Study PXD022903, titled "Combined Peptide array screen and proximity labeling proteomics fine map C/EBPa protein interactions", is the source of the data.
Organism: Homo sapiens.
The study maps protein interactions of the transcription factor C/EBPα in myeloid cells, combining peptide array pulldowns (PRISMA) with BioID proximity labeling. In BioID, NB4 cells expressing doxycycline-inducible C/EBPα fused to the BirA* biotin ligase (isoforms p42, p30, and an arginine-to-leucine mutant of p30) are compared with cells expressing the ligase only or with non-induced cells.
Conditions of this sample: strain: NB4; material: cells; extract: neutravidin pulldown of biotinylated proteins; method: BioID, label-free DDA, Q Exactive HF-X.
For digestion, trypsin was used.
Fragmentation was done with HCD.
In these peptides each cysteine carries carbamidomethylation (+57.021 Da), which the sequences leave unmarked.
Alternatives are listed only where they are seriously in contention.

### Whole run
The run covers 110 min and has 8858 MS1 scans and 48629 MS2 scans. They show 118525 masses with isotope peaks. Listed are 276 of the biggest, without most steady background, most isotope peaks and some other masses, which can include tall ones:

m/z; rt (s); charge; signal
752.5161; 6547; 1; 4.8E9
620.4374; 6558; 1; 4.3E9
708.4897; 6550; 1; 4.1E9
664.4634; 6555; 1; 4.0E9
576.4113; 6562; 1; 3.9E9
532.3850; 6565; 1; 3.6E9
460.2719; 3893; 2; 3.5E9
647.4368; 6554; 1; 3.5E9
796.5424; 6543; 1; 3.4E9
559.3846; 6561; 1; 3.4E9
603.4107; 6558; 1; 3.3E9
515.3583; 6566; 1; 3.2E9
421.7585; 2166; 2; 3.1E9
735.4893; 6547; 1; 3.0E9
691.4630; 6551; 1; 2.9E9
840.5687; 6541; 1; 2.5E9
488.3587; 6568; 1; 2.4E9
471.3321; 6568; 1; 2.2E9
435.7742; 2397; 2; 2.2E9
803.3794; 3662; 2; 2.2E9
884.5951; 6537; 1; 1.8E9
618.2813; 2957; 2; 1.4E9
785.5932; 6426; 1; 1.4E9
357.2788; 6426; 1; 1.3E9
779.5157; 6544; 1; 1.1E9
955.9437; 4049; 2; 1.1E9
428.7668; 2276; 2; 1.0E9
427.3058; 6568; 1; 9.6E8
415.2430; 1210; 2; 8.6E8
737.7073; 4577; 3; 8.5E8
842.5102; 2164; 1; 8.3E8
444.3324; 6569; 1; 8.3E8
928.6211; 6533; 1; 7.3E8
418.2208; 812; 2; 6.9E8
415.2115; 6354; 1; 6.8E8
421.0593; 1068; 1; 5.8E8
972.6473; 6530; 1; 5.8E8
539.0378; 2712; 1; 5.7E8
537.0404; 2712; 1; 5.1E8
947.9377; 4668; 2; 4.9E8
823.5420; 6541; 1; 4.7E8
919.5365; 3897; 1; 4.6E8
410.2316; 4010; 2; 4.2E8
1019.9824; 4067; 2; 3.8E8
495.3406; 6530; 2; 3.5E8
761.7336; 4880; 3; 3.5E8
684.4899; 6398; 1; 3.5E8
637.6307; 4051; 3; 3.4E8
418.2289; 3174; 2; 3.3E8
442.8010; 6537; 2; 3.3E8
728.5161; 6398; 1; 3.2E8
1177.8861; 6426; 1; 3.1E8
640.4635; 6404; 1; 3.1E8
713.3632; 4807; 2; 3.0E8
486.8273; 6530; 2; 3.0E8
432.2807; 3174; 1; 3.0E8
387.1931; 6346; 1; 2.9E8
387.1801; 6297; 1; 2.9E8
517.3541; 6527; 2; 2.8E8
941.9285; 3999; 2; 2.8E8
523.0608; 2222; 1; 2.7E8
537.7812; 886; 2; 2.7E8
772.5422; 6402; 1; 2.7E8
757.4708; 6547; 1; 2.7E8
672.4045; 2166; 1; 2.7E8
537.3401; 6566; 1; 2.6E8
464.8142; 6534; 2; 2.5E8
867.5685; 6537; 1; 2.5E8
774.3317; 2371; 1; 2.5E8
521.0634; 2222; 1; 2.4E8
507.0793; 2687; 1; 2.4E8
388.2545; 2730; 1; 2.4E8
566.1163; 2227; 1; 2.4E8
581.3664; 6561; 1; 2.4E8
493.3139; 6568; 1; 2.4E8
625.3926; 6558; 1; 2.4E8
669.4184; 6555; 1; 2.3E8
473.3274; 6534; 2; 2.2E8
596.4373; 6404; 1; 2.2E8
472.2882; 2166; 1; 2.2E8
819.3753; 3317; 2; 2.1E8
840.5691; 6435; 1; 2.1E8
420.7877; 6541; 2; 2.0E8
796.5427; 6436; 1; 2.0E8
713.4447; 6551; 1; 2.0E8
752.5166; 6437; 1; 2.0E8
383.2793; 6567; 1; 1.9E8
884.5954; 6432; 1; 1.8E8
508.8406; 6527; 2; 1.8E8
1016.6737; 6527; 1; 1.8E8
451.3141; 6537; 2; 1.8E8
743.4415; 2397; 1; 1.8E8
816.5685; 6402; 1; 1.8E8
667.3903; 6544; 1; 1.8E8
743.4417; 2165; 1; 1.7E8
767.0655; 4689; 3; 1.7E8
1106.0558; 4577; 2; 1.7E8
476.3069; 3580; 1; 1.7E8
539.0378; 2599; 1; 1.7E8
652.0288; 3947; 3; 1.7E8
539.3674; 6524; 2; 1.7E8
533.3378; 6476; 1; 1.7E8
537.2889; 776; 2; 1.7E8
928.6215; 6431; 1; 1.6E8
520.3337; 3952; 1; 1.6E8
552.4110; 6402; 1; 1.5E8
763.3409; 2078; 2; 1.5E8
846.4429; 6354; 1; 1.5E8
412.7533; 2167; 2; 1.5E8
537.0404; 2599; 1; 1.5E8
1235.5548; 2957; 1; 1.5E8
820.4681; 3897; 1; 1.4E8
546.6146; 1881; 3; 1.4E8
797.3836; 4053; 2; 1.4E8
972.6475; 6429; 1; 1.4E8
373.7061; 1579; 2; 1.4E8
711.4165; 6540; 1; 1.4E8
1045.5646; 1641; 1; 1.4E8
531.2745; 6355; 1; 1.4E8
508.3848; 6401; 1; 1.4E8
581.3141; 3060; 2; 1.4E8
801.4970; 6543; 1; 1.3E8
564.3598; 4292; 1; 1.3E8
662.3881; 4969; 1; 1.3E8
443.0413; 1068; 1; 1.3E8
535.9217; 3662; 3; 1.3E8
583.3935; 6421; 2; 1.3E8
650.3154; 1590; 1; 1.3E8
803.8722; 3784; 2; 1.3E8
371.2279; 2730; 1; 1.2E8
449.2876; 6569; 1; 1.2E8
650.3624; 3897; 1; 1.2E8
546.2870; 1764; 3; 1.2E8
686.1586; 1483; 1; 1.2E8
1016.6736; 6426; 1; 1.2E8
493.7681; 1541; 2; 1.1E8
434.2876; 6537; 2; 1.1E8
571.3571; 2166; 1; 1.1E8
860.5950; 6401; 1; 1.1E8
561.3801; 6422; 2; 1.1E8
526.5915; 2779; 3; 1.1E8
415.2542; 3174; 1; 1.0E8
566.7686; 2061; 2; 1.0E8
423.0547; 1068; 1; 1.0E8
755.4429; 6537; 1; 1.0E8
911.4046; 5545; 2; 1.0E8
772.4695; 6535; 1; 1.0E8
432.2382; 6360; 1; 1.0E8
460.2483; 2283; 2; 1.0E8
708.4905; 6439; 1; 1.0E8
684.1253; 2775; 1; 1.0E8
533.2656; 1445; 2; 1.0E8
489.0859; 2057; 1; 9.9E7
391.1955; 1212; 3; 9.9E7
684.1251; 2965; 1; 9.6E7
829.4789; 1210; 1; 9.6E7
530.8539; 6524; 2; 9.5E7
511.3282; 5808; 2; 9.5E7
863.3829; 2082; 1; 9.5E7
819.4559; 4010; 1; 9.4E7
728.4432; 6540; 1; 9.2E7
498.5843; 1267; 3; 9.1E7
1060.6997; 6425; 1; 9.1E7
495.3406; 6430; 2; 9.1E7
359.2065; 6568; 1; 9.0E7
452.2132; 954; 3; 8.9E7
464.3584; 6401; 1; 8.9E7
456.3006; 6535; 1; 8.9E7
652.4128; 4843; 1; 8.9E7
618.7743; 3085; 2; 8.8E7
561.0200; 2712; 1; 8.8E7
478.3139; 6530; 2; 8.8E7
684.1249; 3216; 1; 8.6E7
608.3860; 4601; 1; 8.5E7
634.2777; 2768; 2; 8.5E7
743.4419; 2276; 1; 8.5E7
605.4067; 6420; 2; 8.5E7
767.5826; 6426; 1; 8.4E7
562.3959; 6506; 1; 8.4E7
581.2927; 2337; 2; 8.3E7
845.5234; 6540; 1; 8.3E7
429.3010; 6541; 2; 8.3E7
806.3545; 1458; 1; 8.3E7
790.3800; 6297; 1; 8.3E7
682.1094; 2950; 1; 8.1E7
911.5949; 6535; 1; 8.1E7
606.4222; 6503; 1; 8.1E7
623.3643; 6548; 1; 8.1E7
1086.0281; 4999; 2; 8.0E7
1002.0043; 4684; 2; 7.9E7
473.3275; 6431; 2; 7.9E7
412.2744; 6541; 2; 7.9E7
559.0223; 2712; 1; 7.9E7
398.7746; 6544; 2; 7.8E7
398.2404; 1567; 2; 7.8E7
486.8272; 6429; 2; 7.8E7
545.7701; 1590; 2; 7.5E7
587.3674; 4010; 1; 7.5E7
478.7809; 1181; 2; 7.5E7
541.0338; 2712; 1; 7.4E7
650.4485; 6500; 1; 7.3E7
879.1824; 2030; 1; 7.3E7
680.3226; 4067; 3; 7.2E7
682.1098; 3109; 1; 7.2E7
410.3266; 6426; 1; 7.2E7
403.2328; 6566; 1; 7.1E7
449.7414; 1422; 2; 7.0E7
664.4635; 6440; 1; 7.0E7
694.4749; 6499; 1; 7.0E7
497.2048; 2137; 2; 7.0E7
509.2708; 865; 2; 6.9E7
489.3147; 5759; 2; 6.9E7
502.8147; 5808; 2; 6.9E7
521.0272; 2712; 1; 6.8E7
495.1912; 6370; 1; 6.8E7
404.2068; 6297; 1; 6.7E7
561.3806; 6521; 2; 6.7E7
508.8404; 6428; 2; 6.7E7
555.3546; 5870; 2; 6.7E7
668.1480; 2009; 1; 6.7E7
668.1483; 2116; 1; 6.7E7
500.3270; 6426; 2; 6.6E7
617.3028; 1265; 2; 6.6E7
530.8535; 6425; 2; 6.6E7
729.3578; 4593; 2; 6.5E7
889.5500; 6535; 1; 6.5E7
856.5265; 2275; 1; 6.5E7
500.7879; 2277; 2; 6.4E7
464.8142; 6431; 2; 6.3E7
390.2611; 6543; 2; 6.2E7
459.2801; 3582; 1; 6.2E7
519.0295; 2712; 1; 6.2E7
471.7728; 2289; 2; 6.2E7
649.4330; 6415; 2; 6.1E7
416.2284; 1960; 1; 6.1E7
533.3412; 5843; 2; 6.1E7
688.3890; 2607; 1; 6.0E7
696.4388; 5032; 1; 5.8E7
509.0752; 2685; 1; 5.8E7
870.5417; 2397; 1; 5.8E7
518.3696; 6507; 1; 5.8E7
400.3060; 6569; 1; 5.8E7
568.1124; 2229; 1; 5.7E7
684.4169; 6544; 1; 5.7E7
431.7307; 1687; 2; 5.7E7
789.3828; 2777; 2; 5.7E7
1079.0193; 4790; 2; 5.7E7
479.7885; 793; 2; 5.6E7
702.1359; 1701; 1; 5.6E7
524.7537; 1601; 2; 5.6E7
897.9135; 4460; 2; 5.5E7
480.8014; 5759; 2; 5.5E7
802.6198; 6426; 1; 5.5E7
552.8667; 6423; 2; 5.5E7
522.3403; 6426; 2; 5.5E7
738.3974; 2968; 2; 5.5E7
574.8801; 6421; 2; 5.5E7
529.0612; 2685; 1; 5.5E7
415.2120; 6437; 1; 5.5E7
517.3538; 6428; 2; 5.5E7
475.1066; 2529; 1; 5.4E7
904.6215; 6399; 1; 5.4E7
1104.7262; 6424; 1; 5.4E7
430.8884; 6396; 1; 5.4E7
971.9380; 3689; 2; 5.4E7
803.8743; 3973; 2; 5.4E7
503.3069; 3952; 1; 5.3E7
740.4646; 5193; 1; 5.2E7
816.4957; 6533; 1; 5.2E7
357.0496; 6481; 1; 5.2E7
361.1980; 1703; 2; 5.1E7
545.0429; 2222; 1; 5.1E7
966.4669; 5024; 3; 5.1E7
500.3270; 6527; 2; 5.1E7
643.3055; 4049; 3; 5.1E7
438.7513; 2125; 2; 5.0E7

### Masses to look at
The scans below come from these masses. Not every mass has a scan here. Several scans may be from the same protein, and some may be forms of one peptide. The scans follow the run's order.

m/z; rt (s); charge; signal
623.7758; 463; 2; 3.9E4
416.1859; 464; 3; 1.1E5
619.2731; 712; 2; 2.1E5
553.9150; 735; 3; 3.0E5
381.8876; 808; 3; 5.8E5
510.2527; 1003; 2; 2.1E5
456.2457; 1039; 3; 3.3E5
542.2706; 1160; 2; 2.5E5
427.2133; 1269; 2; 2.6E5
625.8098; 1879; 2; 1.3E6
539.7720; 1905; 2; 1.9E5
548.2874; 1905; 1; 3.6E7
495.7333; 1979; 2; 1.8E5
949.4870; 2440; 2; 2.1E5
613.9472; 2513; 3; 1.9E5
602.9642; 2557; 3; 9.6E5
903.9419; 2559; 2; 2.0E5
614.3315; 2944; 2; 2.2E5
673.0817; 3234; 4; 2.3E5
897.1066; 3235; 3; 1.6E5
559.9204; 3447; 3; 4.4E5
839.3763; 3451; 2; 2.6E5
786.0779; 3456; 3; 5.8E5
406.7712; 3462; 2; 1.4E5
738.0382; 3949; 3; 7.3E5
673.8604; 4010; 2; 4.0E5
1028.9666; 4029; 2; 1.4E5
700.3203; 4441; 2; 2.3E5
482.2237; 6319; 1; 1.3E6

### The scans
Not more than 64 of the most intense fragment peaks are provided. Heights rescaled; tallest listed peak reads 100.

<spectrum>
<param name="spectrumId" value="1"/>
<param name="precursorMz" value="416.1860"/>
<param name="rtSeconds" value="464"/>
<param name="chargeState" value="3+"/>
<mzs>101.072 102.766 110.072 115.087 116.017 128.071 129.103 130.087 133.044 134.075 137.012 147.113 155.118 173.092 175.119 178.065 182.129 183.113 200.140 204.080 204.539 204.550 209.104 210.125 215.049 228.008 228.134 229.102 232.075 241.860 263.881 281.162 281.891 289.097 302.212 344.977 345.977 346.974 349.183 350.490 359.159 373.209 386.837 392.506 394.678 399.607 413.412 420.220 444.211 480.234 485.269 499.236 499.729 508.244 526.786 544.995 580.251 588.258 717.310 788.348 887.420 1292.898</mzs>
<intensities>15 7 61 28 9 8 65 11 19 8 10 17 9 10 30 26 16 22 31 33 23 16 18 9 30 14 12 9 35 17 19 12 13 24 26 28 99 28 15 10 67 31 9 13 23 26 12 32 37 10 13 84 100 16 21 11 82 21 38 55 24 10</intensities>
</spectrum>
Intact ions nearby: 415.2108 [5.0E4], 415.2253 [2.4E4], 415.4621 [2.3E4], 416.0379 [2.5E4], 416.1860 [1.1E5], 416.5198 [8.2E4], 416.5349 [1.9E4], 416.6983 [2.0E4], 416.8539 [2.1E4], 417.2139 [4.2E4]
Peak annotations:
175.119  y1
349.183  y3
420.220  y4
580.251  y5
717.310  y6
359.159  y6²⁺
788.348  y7
394.678  y7²⁺
887.420  y8
444.211  y8²⁺
508.244  y9²⁺
588.258  y10²⁺
392.506  y10³⁺
232.075  b2
499.236  y9-H2O²⁺
499.729  y9-NH3²⁺
204.080  a2
200.140  internal QV-CO
209.104  internal AH
228.134  internal QV
289.097  internal CQ
101.072  imm(Q)
110.072  imm(H)
133.044  imm(C(cam))
Likeliest peptide: ACQVAHCASSR
Confidence in the match: firm, 99%
Source protein: CREB-binding protein (CREBBP, Q92793)

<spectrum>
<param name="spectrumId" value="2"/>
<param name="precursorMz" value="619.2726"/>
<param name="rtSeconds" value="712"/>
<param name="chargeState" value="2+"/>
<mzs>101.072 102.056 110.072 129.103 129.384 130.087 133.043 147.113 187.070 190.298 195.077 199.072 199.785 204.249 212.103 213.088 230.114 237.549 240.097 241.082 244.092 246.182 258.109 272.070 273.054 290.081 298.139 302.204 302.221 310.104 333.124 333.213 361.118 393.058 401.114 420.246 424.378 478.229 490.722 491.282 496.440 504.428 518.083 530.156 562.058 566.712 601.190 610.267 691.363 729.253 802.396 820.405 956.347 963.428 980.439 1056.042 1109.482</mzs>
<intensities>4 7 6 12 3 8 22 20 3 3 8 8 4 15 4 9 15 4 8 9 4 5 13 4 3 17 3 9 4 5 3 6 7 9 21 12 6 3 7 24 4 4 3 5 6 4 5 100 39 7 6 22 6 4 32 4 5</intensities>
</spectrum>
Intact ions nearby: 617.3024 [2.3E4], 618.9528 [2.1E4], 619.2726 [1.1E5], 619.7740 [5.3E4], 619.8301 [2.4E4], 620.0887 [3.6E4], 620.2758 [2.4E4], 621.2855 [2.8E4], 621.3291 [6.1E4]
Peak annotations:
147.113  y1
246.182  y2
333.213  y3
420.246  y4
491.282  y5
691.363  y7
820.405  y8
980.439  y9
490.722  y9²⁺
1109.482  y10
258.109  b2
129.103  y1-H2O
130.087  y1-NH3
802.396  y8-H2O
240.097  b2-H2O
241.082  b2-NH3
401.114  b3-NH3
530.156  b4-NH3
601.190  b5-NH3
729.253  b6-H2O
101.072  a1
230.114  a2
610.267  parent-H2O²⁺
272.070  internal EC-H2O
290.081  internal EC
361.118  internal CEA
102.056  imm(E)
133.043  imm(C(cam))
Likeliest peptide: QECEAEASSVK
Confidence in the match: firm, 99%
Source protein: Chromodomain-helicase-DNA-binding protein 7 (CHD7, Q9P2D1)

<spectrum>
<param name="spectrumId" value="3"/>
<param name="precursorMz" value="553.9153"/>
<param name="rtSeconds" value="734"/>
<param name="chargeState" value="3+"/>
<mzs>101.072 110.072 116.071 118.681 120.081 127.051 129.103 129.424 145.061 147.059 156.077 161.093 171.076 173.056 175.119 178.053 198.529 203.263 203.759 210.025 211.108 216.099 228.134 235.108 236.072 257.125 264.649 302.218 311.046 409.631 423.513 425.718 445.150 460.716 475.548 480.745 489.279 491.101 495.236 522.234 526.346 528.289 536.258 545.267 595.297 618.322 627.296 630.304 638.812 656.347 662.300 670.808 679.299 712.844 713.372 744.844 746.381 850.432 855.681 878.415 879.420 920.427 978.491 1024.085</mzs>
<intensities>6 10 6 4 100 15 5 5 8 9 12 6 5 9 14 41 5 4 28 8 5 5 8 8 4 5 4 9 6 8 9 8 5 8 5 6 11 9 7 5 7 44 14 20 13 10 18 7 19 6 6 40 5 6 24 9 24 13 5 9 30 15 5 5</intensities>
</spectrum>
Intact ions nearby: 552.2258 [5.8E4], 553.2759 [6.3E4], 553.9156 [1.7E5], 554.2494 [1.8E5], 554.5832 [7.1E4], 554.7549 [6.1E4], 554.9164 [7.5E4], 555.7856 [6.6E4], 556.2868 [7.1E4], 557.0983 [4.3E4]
Peak annotations:
175.119  y1
528.289  y4
264.649  y4²⁺
656.347  y5
713.372  y6
850.432  y7
425.718  y7²⁺
978.491  y8
627.296  y10²⁺
670.808  y11²⁺
173.056  b2
545.267  y9-NH3²⁺
595.297  y10-CH4SO²⁺
638.812  y11-CH4SO²⁺
662.300  y11-NH3²⁺
145.061  a2
235.108  internal FS
257.125  internal QQ
101.072  imm(Q)
110.072  imm(H)
120.081  imm(F)
Likeliest peptide: GDFSM[Oxidation]QQHGQPQQR
Confidence in the match: firm, 99%
Source protein: Chromodomain-helicase-DNA-binding protein 7 (CHD7, Q9P2D1)

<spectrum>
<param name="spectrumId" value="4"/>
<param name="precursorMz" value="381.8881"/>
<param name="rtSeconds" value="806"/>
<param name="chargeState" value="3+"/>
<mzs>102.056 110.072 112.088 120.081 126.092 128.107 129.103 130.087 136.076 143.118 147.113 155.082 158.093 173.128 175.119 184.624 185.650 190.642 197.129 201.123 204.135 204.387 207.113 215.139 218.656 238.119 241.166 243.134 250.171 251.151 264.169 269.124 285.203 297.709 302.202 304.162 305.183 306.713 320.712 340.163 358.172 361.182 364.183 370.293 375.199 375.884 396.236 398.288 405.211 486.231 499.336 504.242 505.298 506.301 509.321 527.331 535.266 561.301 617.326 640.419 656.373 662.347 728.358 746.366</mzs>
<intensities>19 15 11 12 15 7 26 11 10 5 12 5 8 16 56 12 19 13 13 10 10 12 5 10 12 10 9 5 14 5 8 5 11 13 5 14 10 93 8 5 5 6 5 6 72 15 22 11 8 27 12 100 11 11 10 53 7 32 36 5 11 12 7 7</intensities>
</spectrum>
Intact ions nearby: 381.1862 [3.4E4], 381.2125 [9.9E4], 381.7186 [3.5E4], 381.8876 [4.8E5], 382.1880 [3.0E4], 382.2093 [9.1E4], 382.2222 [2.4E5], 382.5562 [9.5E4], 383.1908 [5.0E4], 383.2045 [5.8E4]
Peak annotations:
175.119  y1
304.162  y2
375.199  y3
504.242  y4
617.326  y5
746.366  y6
285.203  b2
398.288  b3
527.331  b4
264.169  b4²⁺
640.419  b5
320.712  b5²⁺
158.093  y1-NH3
358.172  y3-NH3
486.231  y4-H2O
728.358  y6-H2O
190.642  b3-H2O²⁺
509.321  b4-H2O
370.293  a3
499.336  a4
375.884  parent-H2O³⁺
215.139  internal IE-CO
243.134  internal IE
102.056  imm(E)
112.088  imm(R-NH3)
Likeliest peptide: RKIEIEAER
Confidence in the match: firm, 99%
Source protein: Chromodomain-helicase-DNA-binding protein 7 (CHD7, Q9P2D1)

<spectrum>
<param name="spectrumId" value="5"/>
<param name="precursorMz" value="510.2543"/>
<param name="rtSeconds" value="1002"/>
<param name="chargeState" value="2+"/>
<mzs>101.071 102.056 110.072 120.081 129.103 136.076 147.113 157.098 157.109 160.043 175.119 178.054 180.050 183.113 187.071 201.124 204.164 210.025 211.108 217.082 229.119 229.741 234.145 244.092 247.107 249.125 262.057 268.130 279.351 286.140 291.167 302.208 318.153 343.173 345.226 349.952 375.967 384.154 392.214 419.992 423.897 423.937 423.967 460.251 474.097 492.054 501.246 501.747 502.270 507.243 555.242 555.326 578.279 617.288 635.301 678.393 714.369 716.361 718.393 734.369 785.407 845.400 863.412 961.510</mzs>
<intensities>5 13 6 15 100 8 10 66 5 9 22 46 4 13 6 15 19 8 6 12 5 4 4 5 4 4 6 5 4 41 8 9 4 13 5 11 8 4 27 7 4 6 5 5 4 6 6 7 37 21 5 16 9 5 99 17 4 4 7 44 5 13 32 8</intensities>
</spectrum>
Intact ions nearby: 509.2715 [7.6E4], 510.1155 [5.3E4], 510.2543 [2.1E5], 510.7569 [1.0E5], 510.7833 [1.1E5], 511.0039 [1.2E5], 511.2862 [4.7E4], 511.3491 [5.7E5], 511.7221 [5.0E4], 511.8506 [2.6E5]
Peak annotations:
147.113  y1
234.145  y2
291.167  y3
392.214  y4
507.243  y5
578.279  y6
635.301  y7
318.153  y7²⁺
734.369  y8
863.412  y9
157.098  b2
286.140  b3
617.288  y7-H2O
716.361  y8-H2O
845.400  y9-H2O
268.130  b3-H2O
129.103  a2
501.246  parent-H2O²⁺
501.747  parent-NH3²⁺
187.071  internal AD
201.124  internal VE-CO
211.108  internal VE-H2O
217.082  internal DT
229.119  internal VE
244.092  internal GAD
102.056  imm(E)
Likeliest peptide: GVEVGADTGSK
Confidence in the match: firm, 99%
Source protein: Chromodomain-helicase-DNA-binding protein 7 (CHD7, Q9P2D1)

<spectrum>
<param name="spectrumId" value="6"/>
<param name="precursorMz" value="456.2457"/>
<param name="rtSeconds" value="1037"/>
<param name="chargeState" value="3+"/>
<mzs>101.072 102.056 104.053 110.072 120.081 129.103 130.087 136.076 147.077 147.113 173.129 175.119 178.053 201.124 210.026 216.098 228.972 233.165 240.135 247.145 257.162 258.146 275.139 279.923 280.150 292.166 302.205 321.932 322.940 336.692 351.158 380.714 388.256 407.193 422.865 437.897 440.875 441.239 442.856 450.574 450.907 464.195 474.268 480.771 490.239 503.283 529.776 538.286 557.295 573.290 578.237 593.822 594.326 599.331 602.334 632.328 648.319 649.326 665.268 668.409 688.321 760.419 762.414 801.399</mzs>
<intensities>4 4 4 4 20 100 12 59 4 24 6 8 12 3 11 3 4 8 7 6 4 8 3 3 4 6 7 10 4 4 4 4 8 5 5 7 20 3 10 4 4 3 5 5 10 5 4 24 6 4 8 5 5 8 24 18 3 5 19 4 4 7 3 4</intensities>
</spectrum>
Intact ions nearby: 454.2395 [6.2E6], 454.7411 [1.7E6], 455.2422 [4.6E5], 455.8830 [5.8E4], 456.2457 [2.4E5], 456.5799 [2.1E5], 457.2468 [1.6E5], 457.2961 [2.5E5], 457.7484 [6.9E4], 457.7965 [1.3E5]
Peak annotations:
147.113  y1
388.256  y3
503.283  y4
632.328  y5
760.419  y6
380.714  y6²⁺
480.771  y8²⁺
538.286  y9²⁺
602.334  y10²⁺
292.166  b2
407.193  b3
490.239  b8²⁺
129.103  y1-H2O
130.087  y1-NH3
257.162  y2-H2O
258.146  y2-NH3
529.776  y9-NH3²⁺
593.822  y10-NH3²⁺
275.139  b2-NH3
450.574  parent-NH3³⁺
101.072  imm(Q)
102.056  imm(E)
136.076  imm(Y)
450.907  parent-NH3³⁺ 13C
594.326  y10-NH3²⁺ 13C
Likeliest peptide: YKDSLKEDIQK
Confidence in the match: firm, 99%
Source protein: UDP-N-acetylglucosamine transferase subunit ALG13 (ALG13, Q9NP73)

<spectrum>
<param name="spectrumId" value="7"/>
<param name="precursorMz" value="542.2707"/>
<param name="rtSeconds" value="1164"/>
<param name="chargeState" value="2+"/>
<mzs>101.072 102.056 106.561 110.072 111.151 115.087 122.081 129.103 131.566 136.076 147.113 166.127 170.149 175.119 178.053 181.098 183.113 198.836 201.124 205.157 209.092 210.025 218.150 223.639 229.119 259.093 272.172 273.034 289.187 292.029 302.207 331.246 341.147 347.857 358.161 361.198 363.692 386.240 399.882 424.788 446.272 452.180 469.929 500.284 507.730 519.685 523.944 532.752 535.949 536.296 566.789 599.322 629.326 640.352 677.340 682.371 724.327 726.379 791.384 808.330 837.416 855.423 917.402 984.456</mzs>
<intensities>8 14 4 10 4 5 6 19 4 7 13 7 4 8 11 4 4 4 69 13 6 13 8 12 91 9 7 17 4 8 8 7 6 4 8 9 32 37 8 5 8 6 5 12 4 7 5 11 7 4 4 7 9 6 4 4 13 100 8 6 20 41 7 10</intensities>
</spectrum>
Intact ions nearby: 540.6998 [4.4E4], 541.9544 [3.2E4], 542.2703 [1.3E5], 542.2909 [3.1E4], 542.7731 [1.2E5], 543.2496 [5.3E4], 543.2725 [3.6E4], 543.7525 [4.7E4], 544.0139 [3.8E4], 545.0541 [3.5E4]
Peak annotations:
147.113  y1
218.150  y2
289.187  y3
386.240  y4
500.284  y5
629.326  y6
726.379  y7
363.692  y7²⁺
855.423  y8
984.456  y9
229.119  b2
358.161  b3
129.103  y1-H2O
837.416  y8-H2O
201.124  a2
259.093  internal EE
341.147  internal PEN
102.056  imm(E)
Likeliest peptide: VEEPENPAAK
Confidence in the match: firm, 99%
Source protein: Chromodomain-helicase-DNA-binding protein 7 (CHD7, Q9P2D1)

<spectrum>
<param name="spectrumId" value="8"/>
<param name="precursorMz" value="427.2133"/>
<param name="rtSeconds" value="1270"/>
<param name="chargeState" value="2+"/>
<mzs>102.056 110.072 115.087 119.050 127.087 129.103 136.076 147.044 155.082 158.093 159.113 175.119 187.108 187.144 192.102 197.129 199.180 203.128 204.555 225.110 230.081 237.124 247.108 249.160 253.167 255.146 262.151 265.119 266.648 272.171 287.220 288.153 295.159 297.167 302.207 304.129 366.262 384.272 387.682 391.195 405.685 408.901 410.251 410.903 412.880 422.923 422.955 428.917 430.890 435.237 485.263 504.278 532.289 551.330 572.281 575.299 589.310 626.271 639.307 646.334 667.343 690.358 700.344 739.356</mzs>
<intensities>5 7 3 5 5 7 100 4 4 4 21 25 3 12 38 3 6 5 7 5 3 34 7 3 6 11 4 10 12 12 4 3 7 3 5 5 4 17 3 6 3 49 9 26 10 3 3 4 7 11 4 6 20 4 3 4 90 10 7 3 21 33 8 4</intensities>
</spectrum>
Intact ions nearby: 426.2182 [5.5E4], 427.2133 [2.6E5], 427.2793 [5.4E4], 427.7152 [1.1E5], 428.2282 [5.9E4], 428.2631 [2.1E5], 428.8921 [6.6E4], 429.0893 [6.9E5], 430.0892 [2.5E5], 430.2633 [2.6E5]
Peak annotations:
175.119  y1
272.171  y2
435.237  y3
532.289  y4
266.648  y4²⁺
589.310  y5
295.159  y5²⁺
690.358  y6
265.119  b2
158.093  y1-NH3
255.146  y2-NH3
572.281  y5-NH3
247.108  b2-H2O
304.129  b3-H2O
237.124  a2
127.087  internal GP-CO
155.082  internal GP
136.076  imm(Y)
Likeliest peptide: YTGPYPR
Confidence in the match: firm, 99%
Source protein: Uncharacterized protein C15orf39 (C15orf39, Q6ZRI6)

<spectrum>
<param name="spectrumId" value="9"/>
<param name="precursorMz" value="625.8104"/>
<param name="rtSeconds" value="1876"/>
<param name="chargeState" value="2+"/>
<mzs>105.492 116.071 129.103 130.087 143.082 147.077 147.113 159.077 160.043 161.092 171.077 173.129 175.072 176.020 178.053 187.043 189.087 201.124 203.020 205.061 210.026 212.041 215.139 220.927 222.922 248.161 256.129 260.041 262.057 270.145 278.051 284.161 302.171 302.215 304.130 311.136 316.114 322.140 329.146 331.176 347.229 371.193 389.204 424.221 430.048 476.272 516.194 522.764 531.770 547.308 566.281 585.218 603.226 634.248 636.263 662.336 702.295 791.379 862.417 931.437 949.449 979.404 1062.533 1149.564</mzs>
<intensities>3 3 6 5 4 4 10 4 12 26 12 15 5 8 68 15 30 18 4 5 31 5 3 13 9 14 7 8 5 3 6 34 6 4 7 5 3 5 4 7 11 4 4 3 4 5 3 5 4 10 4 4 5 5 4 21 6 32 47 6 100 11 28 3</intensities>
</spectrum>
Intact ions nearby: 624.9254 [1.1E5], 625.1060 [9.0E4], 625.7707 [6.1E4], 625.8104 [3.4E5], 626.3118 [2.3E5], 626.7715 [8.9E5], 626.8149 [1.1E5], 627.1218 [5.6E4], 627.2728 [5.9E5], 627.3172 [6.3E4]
Peak annotations:
147.113  y1
248.161  y2
347.229  y3
476.272  y4
547.308  y5
662.336  y6
791.379  y7
862.417  y8
949.449  y9
1062.533  y10
531.770  y10²⁺
1149.564  y11
189.087  b2
302.171  b3
389.204  b4
129.103  y1-H2O
130.087  y1-NH3
931.437  y9-H2O
522.764  y10-H2O²⁺
566.281  y11-H2O²⁺
171.077  b2-H2O
284.161  b3-H2O
371.193  b4-H2O
161.092  a2
159.077  internal SA
173.129  internal SL-CO
201.124  internal SL
316.114  internal AED
Likeliest peptide: TSLSAEDAEVTK
Confidence in the match: firm, 99%
Source protein: Chromodomain-helicase-DNA-binding protein 7 (CHD7, Q9P2D1)

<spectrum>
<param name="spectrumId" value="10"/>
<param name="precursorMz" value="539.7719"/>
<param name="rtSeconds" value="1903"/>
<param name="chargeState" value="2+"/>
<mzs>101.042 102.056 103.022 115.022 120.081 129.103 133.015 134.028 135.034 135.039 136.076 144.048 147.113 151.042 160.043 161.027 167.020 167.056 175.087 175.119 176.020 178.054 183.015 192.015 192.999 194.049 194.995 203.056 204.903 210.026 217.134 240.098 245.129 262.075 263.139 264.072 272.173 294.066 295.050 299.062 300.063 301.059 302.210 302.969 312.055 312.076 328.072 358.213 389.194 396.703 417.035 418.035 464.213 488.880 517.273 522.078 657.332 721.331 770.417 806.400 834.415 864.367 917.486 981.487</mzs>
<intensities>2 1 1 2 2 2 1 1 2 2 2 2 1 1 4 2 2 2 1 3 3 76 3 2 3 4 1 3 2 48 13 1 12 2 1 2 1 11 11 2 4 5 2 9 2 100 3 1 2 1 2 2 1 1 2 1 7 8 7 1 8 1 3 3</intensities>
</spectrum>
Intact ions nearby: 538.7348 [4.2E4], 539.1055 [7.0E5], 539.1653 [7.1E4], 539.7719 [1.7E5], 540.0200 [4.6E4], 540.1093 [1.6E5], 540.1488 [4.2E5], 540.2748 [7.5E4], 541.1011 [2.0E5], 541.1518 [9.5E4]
Peak annotations:
175.119  y1
272.173  y2
517.273  y5
721.331  y7
834.415  y8
981.487  y9
245.129  b2
358.213  b3
657.332  y7-CH4SO
770.417  y8-CH4SO
917.486  y9-CH4SO
217.134  a2
120.081  imm(F)
Likeliest peptide: PFIGM[Oxidation]SSAPR
Confidence in the match: fair, 80%
Source protein: Chromodomain-helicase-DNA-binding protein 7 (CHD7, Q9P2D1), if the peptide is right

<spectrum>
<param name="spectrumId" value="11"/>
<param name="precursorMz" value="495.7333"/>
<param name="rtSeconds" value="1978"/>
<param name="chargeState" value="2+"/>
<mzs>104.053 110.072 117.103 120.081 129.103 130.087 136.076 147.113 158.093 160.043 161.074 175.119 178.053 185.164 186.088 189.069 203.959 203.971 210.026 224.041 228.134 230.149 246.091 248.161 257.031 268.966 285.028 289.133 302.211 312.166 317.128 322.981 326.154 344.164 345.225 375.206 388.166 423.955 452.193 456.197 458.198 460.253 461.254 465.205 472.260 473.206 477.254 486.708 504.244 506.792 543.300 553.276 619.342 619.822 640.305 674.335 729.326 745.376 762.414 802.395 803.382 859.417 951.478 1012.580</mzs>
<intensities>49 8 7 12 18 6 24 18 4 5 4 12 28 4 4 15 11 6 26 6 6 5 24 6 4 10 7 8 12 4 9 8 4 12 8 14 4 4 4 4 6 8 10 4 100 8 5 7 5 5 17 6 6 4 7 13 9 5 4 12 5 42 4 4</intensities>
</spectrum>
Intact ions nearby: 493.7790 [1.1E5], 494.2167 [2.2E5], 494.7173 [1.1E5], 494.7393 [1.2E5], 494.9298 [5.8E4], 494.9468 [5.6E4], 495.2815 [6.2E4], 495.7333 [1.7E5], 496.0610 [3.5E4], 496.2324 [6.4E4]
Peak annotations:
147.113  y1
375.206  y3
472.260  y4
543.300  y5
674.335  y6
745.376  y7
802.395  y8
859.417  y9
189.069  b2
246.091  b3
317.128  b4
129.103  y1-H2O
130.087  y1-NH3
161.074  a2
289.133  a4
186.088  internal GGA
326.154  internal PPM
104.053  imm(M)
Likeliest peptide: MGGAMAPPMK
Confidence in the match: firm, 99%
Source protein: Chromodomain-helicase-DNA-binding protein 7 (CHD7, Q9P2D1)

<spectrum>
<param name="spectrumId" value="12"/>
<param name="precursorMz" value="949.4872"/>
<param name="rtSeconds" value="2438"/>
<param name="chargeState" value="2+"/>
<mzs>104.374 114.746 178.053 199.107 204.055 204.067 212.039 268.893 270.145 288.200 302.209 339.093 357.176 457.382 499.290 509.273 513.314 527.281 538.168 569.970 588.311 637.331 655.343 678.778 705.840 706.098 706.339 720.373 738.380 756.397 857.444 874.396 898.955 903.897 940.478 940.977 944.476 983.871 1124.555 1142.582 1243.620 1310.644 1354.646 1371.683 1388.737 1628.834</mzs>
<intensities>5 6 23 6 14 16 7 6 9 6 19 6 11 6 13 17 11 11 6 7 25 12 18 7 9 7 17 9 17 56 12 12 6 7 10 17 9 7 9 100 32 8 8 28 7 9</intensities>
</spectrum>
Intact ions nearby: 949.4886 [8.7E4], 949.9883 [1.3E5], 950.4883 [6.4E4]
Peak annotations:
588.311  y6
857.444  y9
944.476  y10
1243.620  y13
1371.683  y14
1628.834  y17
898.955  y19²⁺
199.107  b2
270.145  b3
357.176  b4
527.281  b6
655.343  b7
756.397  b8
1142.582  b12
1310.644  b14
1354.646  y14-NH3
509.273  b6-H2O
637.331  b7-H2O
738.380  b8-H2O
1124.555  b12-H2O
499.290  a6
940.478  parent-H2O²⁺
940.977  parent-NH3²⁺
Likeliest peptide: TPASGLQTPTSTPAPGSATR
Confidence in the match: firm, 99%
Source protein: Splicing factor ESS-2 homolog (ESS2, Q96DF8)

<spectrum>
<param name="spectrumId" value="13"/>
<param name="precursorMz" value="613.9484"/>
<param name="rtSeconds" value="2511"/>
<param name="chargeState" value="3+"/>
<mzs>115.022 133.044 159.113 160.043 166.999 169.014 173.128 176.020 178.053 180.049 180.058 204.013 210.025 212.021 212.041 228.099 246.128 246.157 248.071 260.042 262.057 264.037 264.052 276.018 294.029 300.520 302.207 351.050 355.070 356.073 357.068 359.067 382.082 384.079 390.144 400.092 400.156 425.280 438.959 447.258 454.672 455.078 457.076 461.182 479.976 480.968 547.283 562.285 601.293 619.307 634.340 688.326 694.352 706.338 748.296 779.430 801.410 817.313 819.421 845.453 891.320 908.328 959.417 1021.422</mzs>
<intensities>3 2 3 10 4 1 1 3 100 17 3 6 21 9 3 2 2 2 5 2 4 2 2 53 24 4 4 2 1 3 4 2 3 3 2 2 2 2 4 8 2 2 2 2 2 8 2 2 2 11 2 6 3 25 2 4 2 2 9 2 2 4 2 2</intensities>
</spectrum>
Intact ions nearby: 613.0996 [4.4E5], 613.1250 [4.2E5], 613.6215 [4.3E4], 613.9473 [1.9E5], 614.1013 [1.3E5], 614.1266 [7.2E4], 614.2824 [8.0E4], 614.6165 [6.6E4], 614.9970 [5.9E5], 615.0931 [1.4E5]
Peak annotations:
246.157  y2
706.338  y6
819.421  y7
748.296  b6
908.328  b7
454.672  b7²⁺
1021.422  b8
688.326  y6-H2O
801.410  y7-H2O
133.044  imm(C(cam))
Likeliest peptide: MRDSQ[Deamidated]ECILTETEAR
Confidence in the match: tentative, 60%
Source protein: Keratin, type I cytoskeletal 39 (KRT39, Q6A163) (or a close relative), a common contaminant, if the peptide is right

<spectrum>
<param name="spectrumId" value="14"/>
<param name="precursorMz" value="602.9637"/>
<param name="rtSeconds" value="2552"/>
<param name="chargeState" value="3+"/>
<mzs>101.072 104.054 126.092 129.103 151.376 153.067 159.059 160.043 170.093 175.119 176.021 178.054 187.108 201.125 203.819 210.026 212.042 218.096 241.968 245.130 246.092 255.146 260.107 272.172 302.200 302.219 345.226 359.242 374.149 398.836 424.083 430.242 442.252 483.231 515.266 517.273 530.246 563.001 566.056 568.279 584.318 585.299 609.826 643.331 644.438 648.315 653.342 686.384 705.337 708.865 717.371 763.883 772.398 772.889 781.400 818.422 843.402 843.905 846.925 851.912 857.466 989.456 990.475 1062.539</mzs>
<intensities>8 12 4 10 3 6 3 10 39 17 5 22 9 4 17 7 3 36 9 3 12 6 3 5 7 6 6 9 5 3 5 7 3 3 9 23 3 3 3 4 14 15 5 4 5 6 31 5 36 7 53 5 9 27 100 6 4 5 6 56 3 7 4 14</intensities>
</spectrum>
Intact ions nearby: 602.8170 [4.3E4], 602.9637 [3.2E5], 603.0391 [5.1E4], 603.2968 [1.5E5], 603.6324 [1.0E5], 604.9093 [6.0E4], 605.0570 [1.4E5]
Peak annotations:
175.119  y1
272.172  y2
430.242  y4
517.273  y5
648.315  y6
705.337  y7
818.422  y8
1062.539  y10
609.826  y11²⁺
653.342  y12²⁺
717.371  y13²⁺
781.400  y14²⁺
846.925  y15²⁺
246.092  b2
374.149  b3
989.456  b8
255.146  y2-NH3
708.865  y13-NH3²⁺
772.398  y14-H2O²⁺
772.889  y14-NH3²⁺
218.096  a2
245.130  internal PF
260.107  internal MQ
101.072  imm(Q)
104.054  imm(M)
Likeliest peptide: NMQQSRPFIGMSSAPR
Confidence in the match: firm, 99%
Source protein: Chromodomain-helicase-DNA-binding protein 7 (CHD7, Q9P2D1)

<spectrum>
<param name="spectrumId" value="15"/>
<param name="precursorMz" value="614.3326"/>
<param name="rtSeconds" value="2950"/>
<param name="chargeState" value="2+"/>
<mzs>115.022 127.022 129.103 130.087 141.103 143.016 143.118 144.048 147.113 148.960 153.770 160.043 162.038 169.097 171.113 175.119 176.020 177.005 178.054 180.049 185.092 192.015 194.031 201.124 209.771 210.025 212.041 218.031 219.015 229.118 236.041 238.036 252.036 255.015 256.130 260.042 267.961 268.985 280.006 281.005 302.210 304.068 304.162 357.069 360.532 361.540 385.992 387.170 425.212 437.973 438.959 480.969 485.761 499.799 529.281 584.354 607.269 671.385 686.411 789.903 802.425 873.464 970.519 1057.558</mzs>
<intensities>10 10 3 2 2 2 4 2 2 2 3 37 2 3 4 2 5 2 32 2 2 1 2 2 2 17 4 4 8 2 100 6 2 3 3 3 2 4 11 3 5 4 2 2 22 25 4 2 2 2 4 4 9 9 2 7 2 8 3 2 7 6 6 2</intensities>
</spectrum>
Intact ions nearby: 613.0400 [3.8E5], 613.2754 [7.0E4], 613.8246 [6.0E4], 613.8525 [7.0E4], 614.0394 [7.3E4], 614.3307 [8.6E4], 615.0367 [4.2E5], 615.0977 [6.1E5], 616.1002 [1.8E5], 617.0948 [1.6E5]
Peak annotations:
175.119  y1
584.354  y5
671.385  y6
802.425  y7
873.464  y8
970.519  y9
485.761  y9²⁺
1057.558  y10
529.281  y10²⁺
171.113  b2
143.118  a2
Likeliest peptide: GLSPAMSPALQR
Confidence in the match: good, 90%
Source protein: Splicing factor ESS-2 homolog (ESS2, Q96DF8)

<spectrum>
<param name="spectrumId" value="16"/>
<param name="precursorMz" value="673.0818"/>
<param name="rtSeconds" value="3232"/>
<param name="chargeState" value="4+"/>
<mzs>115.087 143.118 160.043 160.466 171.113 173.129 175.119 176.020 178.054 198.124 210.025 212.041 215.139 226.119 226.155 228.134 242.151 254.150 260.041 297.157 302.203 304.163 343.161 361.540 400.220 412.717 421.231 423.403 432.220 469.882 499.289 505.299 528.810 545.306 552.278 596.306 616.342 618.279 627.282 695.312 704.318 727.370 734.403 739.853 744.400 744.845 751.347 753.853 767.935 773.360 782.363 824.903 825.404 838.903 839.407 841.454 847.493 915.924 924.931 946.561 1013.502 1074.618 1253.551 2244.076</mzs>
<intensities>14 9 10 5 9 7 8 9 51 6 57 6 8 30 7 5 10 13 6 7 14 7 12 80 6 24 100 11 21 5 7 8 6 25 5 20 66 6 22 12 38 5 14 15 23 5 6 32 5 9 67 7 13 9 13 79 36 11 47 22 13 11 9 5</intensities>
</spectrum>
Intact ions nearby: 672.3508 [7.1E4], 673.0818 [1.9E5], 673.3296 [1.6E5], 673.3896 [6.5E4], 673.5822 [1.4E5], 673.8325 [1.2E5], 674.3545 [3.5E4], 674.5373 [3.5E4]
Peak annotations:
175.119  y1
304.163  y2
432.220  y3
545.306  y4
616.342  y5
744.400  y6
841.454  y7
421.231  y7²⁺
1013.502  y9
825.404  b7
1253.551  b11
627.282  b11²⁺
704.318  b13²⁺
469.882  b13³⁺
753.853  b14²⁺
782.363  b15²⁺
838.903  b16²⁺
924.931  b18²⁺
727.370  y6-NH3
412.717  y7-NH3²⁺
618.279  b11-H2O²⁺
695.312  b13-H2O²⁺
744.845  b14-H2O²⁺
773.360  b15-H2O²⁺
915.924  b18-H2O²⁺
215.139  a2
143.118  internal GL-CO
171.113  internal GL
198.124  internal PQ-CO
226.119  internal PQ
228.134  internal GLG
242.151  internal IQ
254.150  internal PGV
297.157  internal PQA
343.161  internal GLGD
839.407  b16²⁺ 13C
Likeliest peptide: ELTGHMRPNGCPGVGLGDPQAIQER
Confidence in the match: firm, 99%
Source protein: Chromodomain-helicase-DNA-binding protein 7 (CHD7, Q9P2D1)
Another precursor seems to contribute: GTIQVITQGTSLK, charge 2, m/z 673.39; its peaks: b4 400.220, b5 499.289, y5 505.299, y7 734.403, y8 847.493, y9 946.561, y10 1074.618

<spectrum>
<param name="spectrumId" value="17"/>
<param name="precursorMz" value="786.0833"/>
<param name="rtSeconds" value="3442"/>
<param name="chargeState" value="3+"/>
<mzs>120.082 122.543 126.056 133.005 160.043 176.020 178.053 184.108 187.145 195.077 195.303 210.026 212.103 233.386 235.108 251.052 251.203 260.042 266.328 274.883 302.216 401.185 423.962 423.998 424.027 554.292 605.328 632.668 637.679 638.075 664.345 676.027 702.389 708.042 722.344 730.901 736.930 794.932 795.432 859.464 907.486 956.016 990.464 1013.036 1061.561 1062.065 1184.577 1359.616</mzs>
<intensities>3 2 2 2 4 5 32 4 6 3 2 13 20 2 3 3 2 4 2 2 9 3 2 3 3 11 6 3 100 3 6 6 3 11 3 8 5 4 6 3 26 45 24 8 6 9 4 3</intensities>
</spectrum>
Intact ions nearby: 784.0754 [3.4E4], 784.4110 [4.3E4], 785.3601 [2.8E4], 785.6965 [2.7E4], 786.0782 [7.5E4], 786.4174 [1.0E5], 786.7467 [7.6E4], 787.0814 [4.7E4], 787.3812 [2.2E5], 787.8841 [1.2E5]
Peak annotations:
702.389  y12²⁺
730.901  y13²⁺
794.932  y14²⁺
907.486  y16²⁺
956.016  y17²⁺
1013.036  y18²⁺
1061.561  y19²⁺
708.042  y19³⁺
235.108  b2
554.292  internal PQTLN
120.082  imm(F)
795.432  y14²⁺ 13C
1062.065  y19²⁺ 13C
Likeliest peptide: FSPNPPQQGAVR[Dimethyl]PQTLNFSSR
Confidence in the match: speculative, 30%
Source protein: Chromodomain-helicase-DNA-binding protein 7 (CHD7, Q9P2D1), if the peptide is right

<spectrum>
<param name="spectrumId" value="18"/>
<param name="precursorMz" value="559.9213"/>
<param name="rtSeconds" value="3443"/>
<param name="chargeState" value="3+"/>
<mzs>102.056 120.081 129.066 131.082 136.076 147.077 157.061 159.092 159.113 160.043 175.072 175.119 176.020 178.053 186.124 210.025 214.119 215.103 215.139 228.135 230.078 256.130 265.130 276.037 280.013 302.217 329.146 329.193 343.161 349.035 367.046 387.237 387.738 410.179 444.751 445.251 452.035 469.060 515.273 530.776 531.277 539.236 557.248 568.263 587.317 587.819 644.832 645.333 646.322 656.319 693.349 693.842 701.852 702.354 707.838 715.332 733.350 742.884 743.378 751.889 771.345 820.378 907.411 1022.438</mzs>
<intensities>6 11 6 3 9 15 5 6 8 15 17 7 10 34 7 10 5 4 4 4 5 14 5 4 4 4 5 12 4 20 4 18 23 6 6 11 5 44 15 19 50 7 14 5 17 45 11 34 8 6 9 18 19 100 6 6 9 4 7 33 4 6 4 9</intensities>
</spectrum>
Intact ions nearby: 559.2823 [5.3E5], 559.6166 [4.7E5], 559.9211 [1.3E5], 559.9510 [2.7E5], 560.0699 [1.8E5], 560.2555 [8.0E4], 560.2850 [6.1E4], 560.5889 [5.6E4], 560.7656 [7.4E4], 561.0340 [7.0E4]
Peak annotations:
175.119  y1
329.193  y3
515.273  y4
733.350  y6
820.378  y7
907.411  y8
1022.438  y9
410.179  b4
557.248  b5
656.319  b6
771.345  b7
715.332  y6-H2O
539.236  b5-H2O
120.081  imm(F)
159.092  imm(W)
Likeliest peptide: HGQSFVDSSSMWGPR
Confidence in the match: firm, 99%
Source protein: Chromodomain-helicase-DNA-binding protein 7 (CHD7, Q9P2D1)

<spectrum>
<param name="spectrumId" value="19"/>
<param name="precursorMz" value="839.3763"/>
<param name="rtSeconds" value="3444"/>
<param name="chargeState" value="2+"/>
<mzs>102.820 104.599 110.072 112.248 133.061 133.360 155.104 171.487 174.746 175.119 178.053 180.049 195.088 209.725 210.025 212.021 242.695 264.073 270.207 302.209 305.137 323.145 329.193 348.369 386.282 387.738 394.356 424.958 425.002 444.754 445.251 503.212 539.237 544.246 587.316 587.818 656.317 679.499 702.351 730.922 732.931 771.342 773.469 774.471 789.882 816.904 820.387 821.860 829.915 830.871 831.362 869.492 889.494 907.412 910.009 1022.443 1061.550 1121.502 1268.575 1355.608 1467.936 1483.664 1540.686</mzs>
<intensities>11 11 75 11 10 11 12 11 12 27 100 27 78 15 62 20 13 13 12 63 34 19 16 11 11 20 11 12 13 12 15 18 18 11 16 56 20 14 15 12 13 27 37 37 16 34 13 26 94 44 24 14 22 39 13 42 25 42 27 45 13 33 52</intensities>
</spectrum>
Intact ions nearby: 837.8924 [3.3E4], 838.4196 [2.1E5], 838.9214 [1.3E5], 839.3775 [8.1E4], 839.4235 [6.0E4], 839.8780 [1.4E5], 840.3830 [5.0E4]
Same neutral mass as scan 18, in a different charge state and at about the same time. The peaks in common include scan 18's b6, b7, y1, y3, y8 and y9.
Peak annotations:
175.119  y1
329.193  y3
907.412  y8
1022.443  y9
1121.502  y10
1268.575  y11
1355.608  y12
1483.664  y13
1540.686  y14
195.088  b2
323.145  b3
656.317  b6
771.342  b7
503.212  y9-NH3²⁺
305.137  b3-H2O
539.237  b5-H2O
830.871  parent-NH3²⁺
110.072  imm(H)
Likeliest peptide: HGQSFVDSSSMWGPR
Confidence in the match: firm, 99%
Source protein: Chromodomain-helicase-DNA-binding protein 7 (CHD7, Q9P2D1)

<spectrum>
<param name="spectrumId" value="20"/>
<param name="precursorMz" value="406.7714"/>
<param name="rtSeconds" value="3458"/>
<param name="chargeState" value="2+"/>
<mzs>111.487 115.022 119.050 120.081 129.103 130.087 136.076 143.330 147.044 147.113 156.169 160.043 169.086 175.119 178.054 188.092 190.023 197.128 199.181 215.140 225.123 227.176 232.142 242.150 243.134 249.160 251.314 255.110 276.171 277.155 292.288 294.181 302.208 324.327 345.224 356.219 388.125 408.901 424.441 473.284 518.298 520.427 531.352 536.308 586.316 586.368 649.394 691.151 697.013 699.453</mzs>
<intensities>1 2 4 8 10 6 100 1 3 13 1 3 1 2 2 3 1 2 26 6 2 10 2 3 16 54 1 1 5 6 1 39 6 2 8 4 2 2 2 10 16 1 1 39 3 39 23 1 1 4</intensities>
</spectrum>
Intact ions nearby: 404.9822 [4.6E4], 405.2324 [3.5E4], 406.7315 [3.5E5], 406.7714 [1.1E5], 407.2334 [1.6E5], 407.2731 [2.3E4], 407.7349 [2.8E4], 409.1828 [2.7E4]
Peak annotations:
175.119  y1
232.142  y2
345.224  y3
473.284  y4
586.368  y5
699.453  y6
227.176  b2
199.181  a2
Likeliest peptide: LILQIGR
Confidence in the match: firm, 99%
Source protein: UDP-N-acetylglucosamine transferase subunit ALG13 (ALG13, Q9NP73)

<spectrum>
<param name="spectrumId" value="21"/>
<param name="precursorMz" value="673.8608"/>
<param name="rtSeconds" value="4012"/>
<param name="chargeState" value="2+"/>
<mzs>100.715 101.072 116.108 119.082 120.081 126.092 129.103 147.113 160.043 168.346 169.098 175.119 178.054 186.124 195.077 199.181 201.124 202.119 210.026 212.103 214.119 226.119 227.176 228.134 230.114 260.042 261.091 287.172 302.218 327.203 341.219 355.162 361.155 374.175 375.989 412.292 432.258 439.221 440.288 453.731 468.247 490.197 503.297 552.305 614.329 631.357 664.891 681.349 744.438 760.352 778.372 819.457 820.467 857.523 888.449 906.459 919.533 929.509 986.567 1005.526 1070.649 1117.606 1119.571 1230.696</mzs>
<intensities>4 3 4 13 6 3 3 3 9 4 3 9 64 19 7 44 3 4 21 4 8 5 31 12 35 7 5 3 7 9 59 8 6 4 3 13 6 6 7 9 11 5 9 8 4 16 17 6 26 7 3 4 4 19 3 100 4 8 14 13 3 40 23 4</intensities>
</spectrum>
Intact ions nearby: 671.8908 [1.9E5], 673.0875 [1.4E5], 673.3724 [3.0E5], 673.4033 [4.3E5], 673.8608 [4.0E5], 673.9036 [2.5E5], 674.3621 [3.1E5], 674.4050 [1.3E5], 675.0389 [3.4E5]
Peak annotations:
175.119  y1
432.258  y4
503.297  y5
631.357  y6
744.438  y7
857.523  y8
986.567  y9
1117.606  y10
230.114  b2
361.155  b3
490.197  b4
614.329  y6-NH3
212.103  b2-H2O
202.119  a2
374.175  internal MEL
101.072  imm(Q)
Likeliest peptide: TQMELLQAGLSR
Confidence in the match: firm, 99%
Source protein: Chromodomain-helicase-DNA-binding protein 7 (CHD7, Q9P2D1)

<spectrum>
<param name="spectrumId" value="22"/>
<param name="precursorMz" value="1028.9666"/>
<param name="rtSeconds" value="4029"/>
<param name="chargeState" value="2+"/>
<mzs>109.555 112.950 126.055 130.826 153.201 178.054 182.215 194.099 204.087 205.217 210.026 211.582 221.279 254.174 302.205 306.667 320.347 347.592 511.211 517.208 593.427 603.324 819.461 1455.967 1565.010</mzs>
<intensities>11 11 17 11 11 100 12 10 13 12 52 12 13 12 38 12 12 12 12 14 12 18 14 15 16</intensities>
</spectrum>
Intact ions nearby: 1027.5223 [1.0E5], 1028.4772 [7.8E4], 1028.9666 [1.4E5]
Peak annotations: nothing assigned
Likeliest peptide: unassigned

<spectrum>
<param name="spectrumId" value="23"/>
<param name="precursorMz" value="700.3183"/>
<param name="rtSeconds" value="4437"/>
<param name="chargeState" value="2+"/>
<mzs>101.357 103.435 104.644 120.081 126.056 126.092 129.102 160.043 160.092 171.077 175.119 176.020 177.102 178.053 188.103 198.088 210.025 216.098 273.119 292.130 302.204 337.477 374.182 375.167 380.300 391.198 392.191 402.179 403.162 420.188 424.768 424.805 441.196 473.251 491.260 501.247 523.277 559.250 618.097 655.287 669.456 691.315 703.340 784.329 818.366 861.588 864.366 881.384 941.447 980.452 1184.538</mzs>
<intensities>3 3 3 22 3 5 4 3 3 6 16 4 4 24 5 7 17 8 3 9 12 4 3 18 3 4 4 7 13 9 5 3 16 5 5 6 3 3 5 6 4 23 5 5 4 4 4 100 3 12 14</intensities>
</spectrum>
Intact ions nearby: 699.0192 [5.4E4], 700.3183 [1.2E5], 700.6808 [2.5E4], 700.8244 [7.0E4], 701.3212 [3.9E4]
Peak annotations:
175.119  y1
655.287  y5
784.329  y6
881.384  y7
441.196  y7²⁺
980.452  y8
1184.538  y10
216.098  b2
273.119  b3
420.188  b4
198.088  b2-H2O
402.179  b4-H2O
403.162  b4-NH3
501.247  b5-H2O
188.103  a2
392.191  a4
691.315  parent-H2O²⁺
292.130  internal SGF
391.198  internal SGFV
120.081  imm(F)
Likeliest peptide: QSGFVPESMFDR
Confidence in the match: firm, 99%
Source protein: Chromodomain-helicase-DNA-binding protein 7 (CHD7, Q9P2D1)

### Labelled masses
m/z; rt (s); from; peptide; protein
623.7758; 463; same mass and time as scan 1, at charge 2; ACQVAHCASSR; CREBBP
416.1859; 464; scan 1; ACQVAHCASSR; CREBBP
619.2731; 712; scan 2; QECEAEASSVK; CHD7
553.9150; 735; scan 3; GDFSM[Oxidation]QQHGQPQQR; CHD7
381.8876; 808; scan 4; RKIEIEAER; CHD7
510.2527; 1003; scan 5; GVEVGADTGSK; CHD7
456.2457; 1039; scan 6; YKDSLKEDIQK; ALG13
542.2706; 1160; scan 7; VEEPENPAAK; CHD7
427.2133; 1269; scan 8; YTGPYPR; C15orf39
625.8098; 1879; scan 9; TSLSAEDAEVTK; CHD7
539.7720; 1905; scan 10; PFIGM[Oxidation]SSAPR (uncertain); CHD7, if the peptide is right
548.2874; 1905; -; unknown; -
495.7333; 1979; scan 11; MGGAMAPPMK; CHD7
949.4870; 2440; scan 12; TPASGLQTPTSTPAPGSATR; ESS2
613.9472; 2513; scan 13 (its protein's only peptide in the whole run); MRDSQ[Deamidated]ECILTETEAR (uncertain); KRT39 (or a close relative), a contaminant, if the peptide is right (rests on one peptide)
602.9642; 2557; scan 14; NMQQSRPFIGMSSAPR; CHD7
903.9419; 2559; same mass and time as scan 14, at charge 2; NMQQSRPFIGMSSAPR; CHD7
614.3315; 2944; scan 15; GLSPAMSPALQR; ESS2
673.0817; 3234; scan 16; ELTGHMRPNGCPGVGLGDPQAIQER; CHD7
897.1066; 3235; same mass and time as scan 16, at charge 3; ELTGHMRPNGCPGVGLGDPQAIQER; CHD7
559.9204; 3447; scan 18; HGQSFVDSSSMWGPR; CHD7
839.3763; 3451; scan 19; HGQSFVDSSSMWGPR; CHD7
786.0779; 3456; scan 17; FSPNPPQQGAVR[Dimethyl]PQTLNFSSR (only a guess); CHD7, if the peptide is right
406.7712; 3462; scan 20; LILQIGR; ALG13
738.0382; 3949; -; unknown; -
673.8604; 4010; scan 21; TQMELLQAGLSR; CHD7
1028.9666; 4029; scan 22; unknown; -
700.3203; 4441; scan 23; QSGFVPESMFDR; CHD7
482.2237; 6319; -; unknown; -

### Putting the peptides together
- Scans 2, 3, 4, 5, 7, 9, 11, 14, 16, 18, 19, 21 and 23: 12 peptides of Chromodomain-helicase-DNA-binding protein 7 (CHD7, Q9P2D1). These scans cover residues 134-148, 196-209, 454-494, 2175-2184, 2205-2215, 2220-2230, 2405-2413, 2480-2491, 2532-2543, 2658-2667 and 2691-2702 of its 2997 residues. Scans 10 and 17 may belong here too.
- Scans 6 and 20: 2 peptides of UDP-N-acetylglucosamine transferase subunit ALG13 (ALG13, Q9NP73). These scans cover residues 37-43 and 63-73 of its 1137 residues.
- Scans 12 and 15: 2 peptides of Splicing factor ESS-2 homolog (ESS2, Q96DF8). These scans cover residues 389-400 and 430-449 of its 476 residues.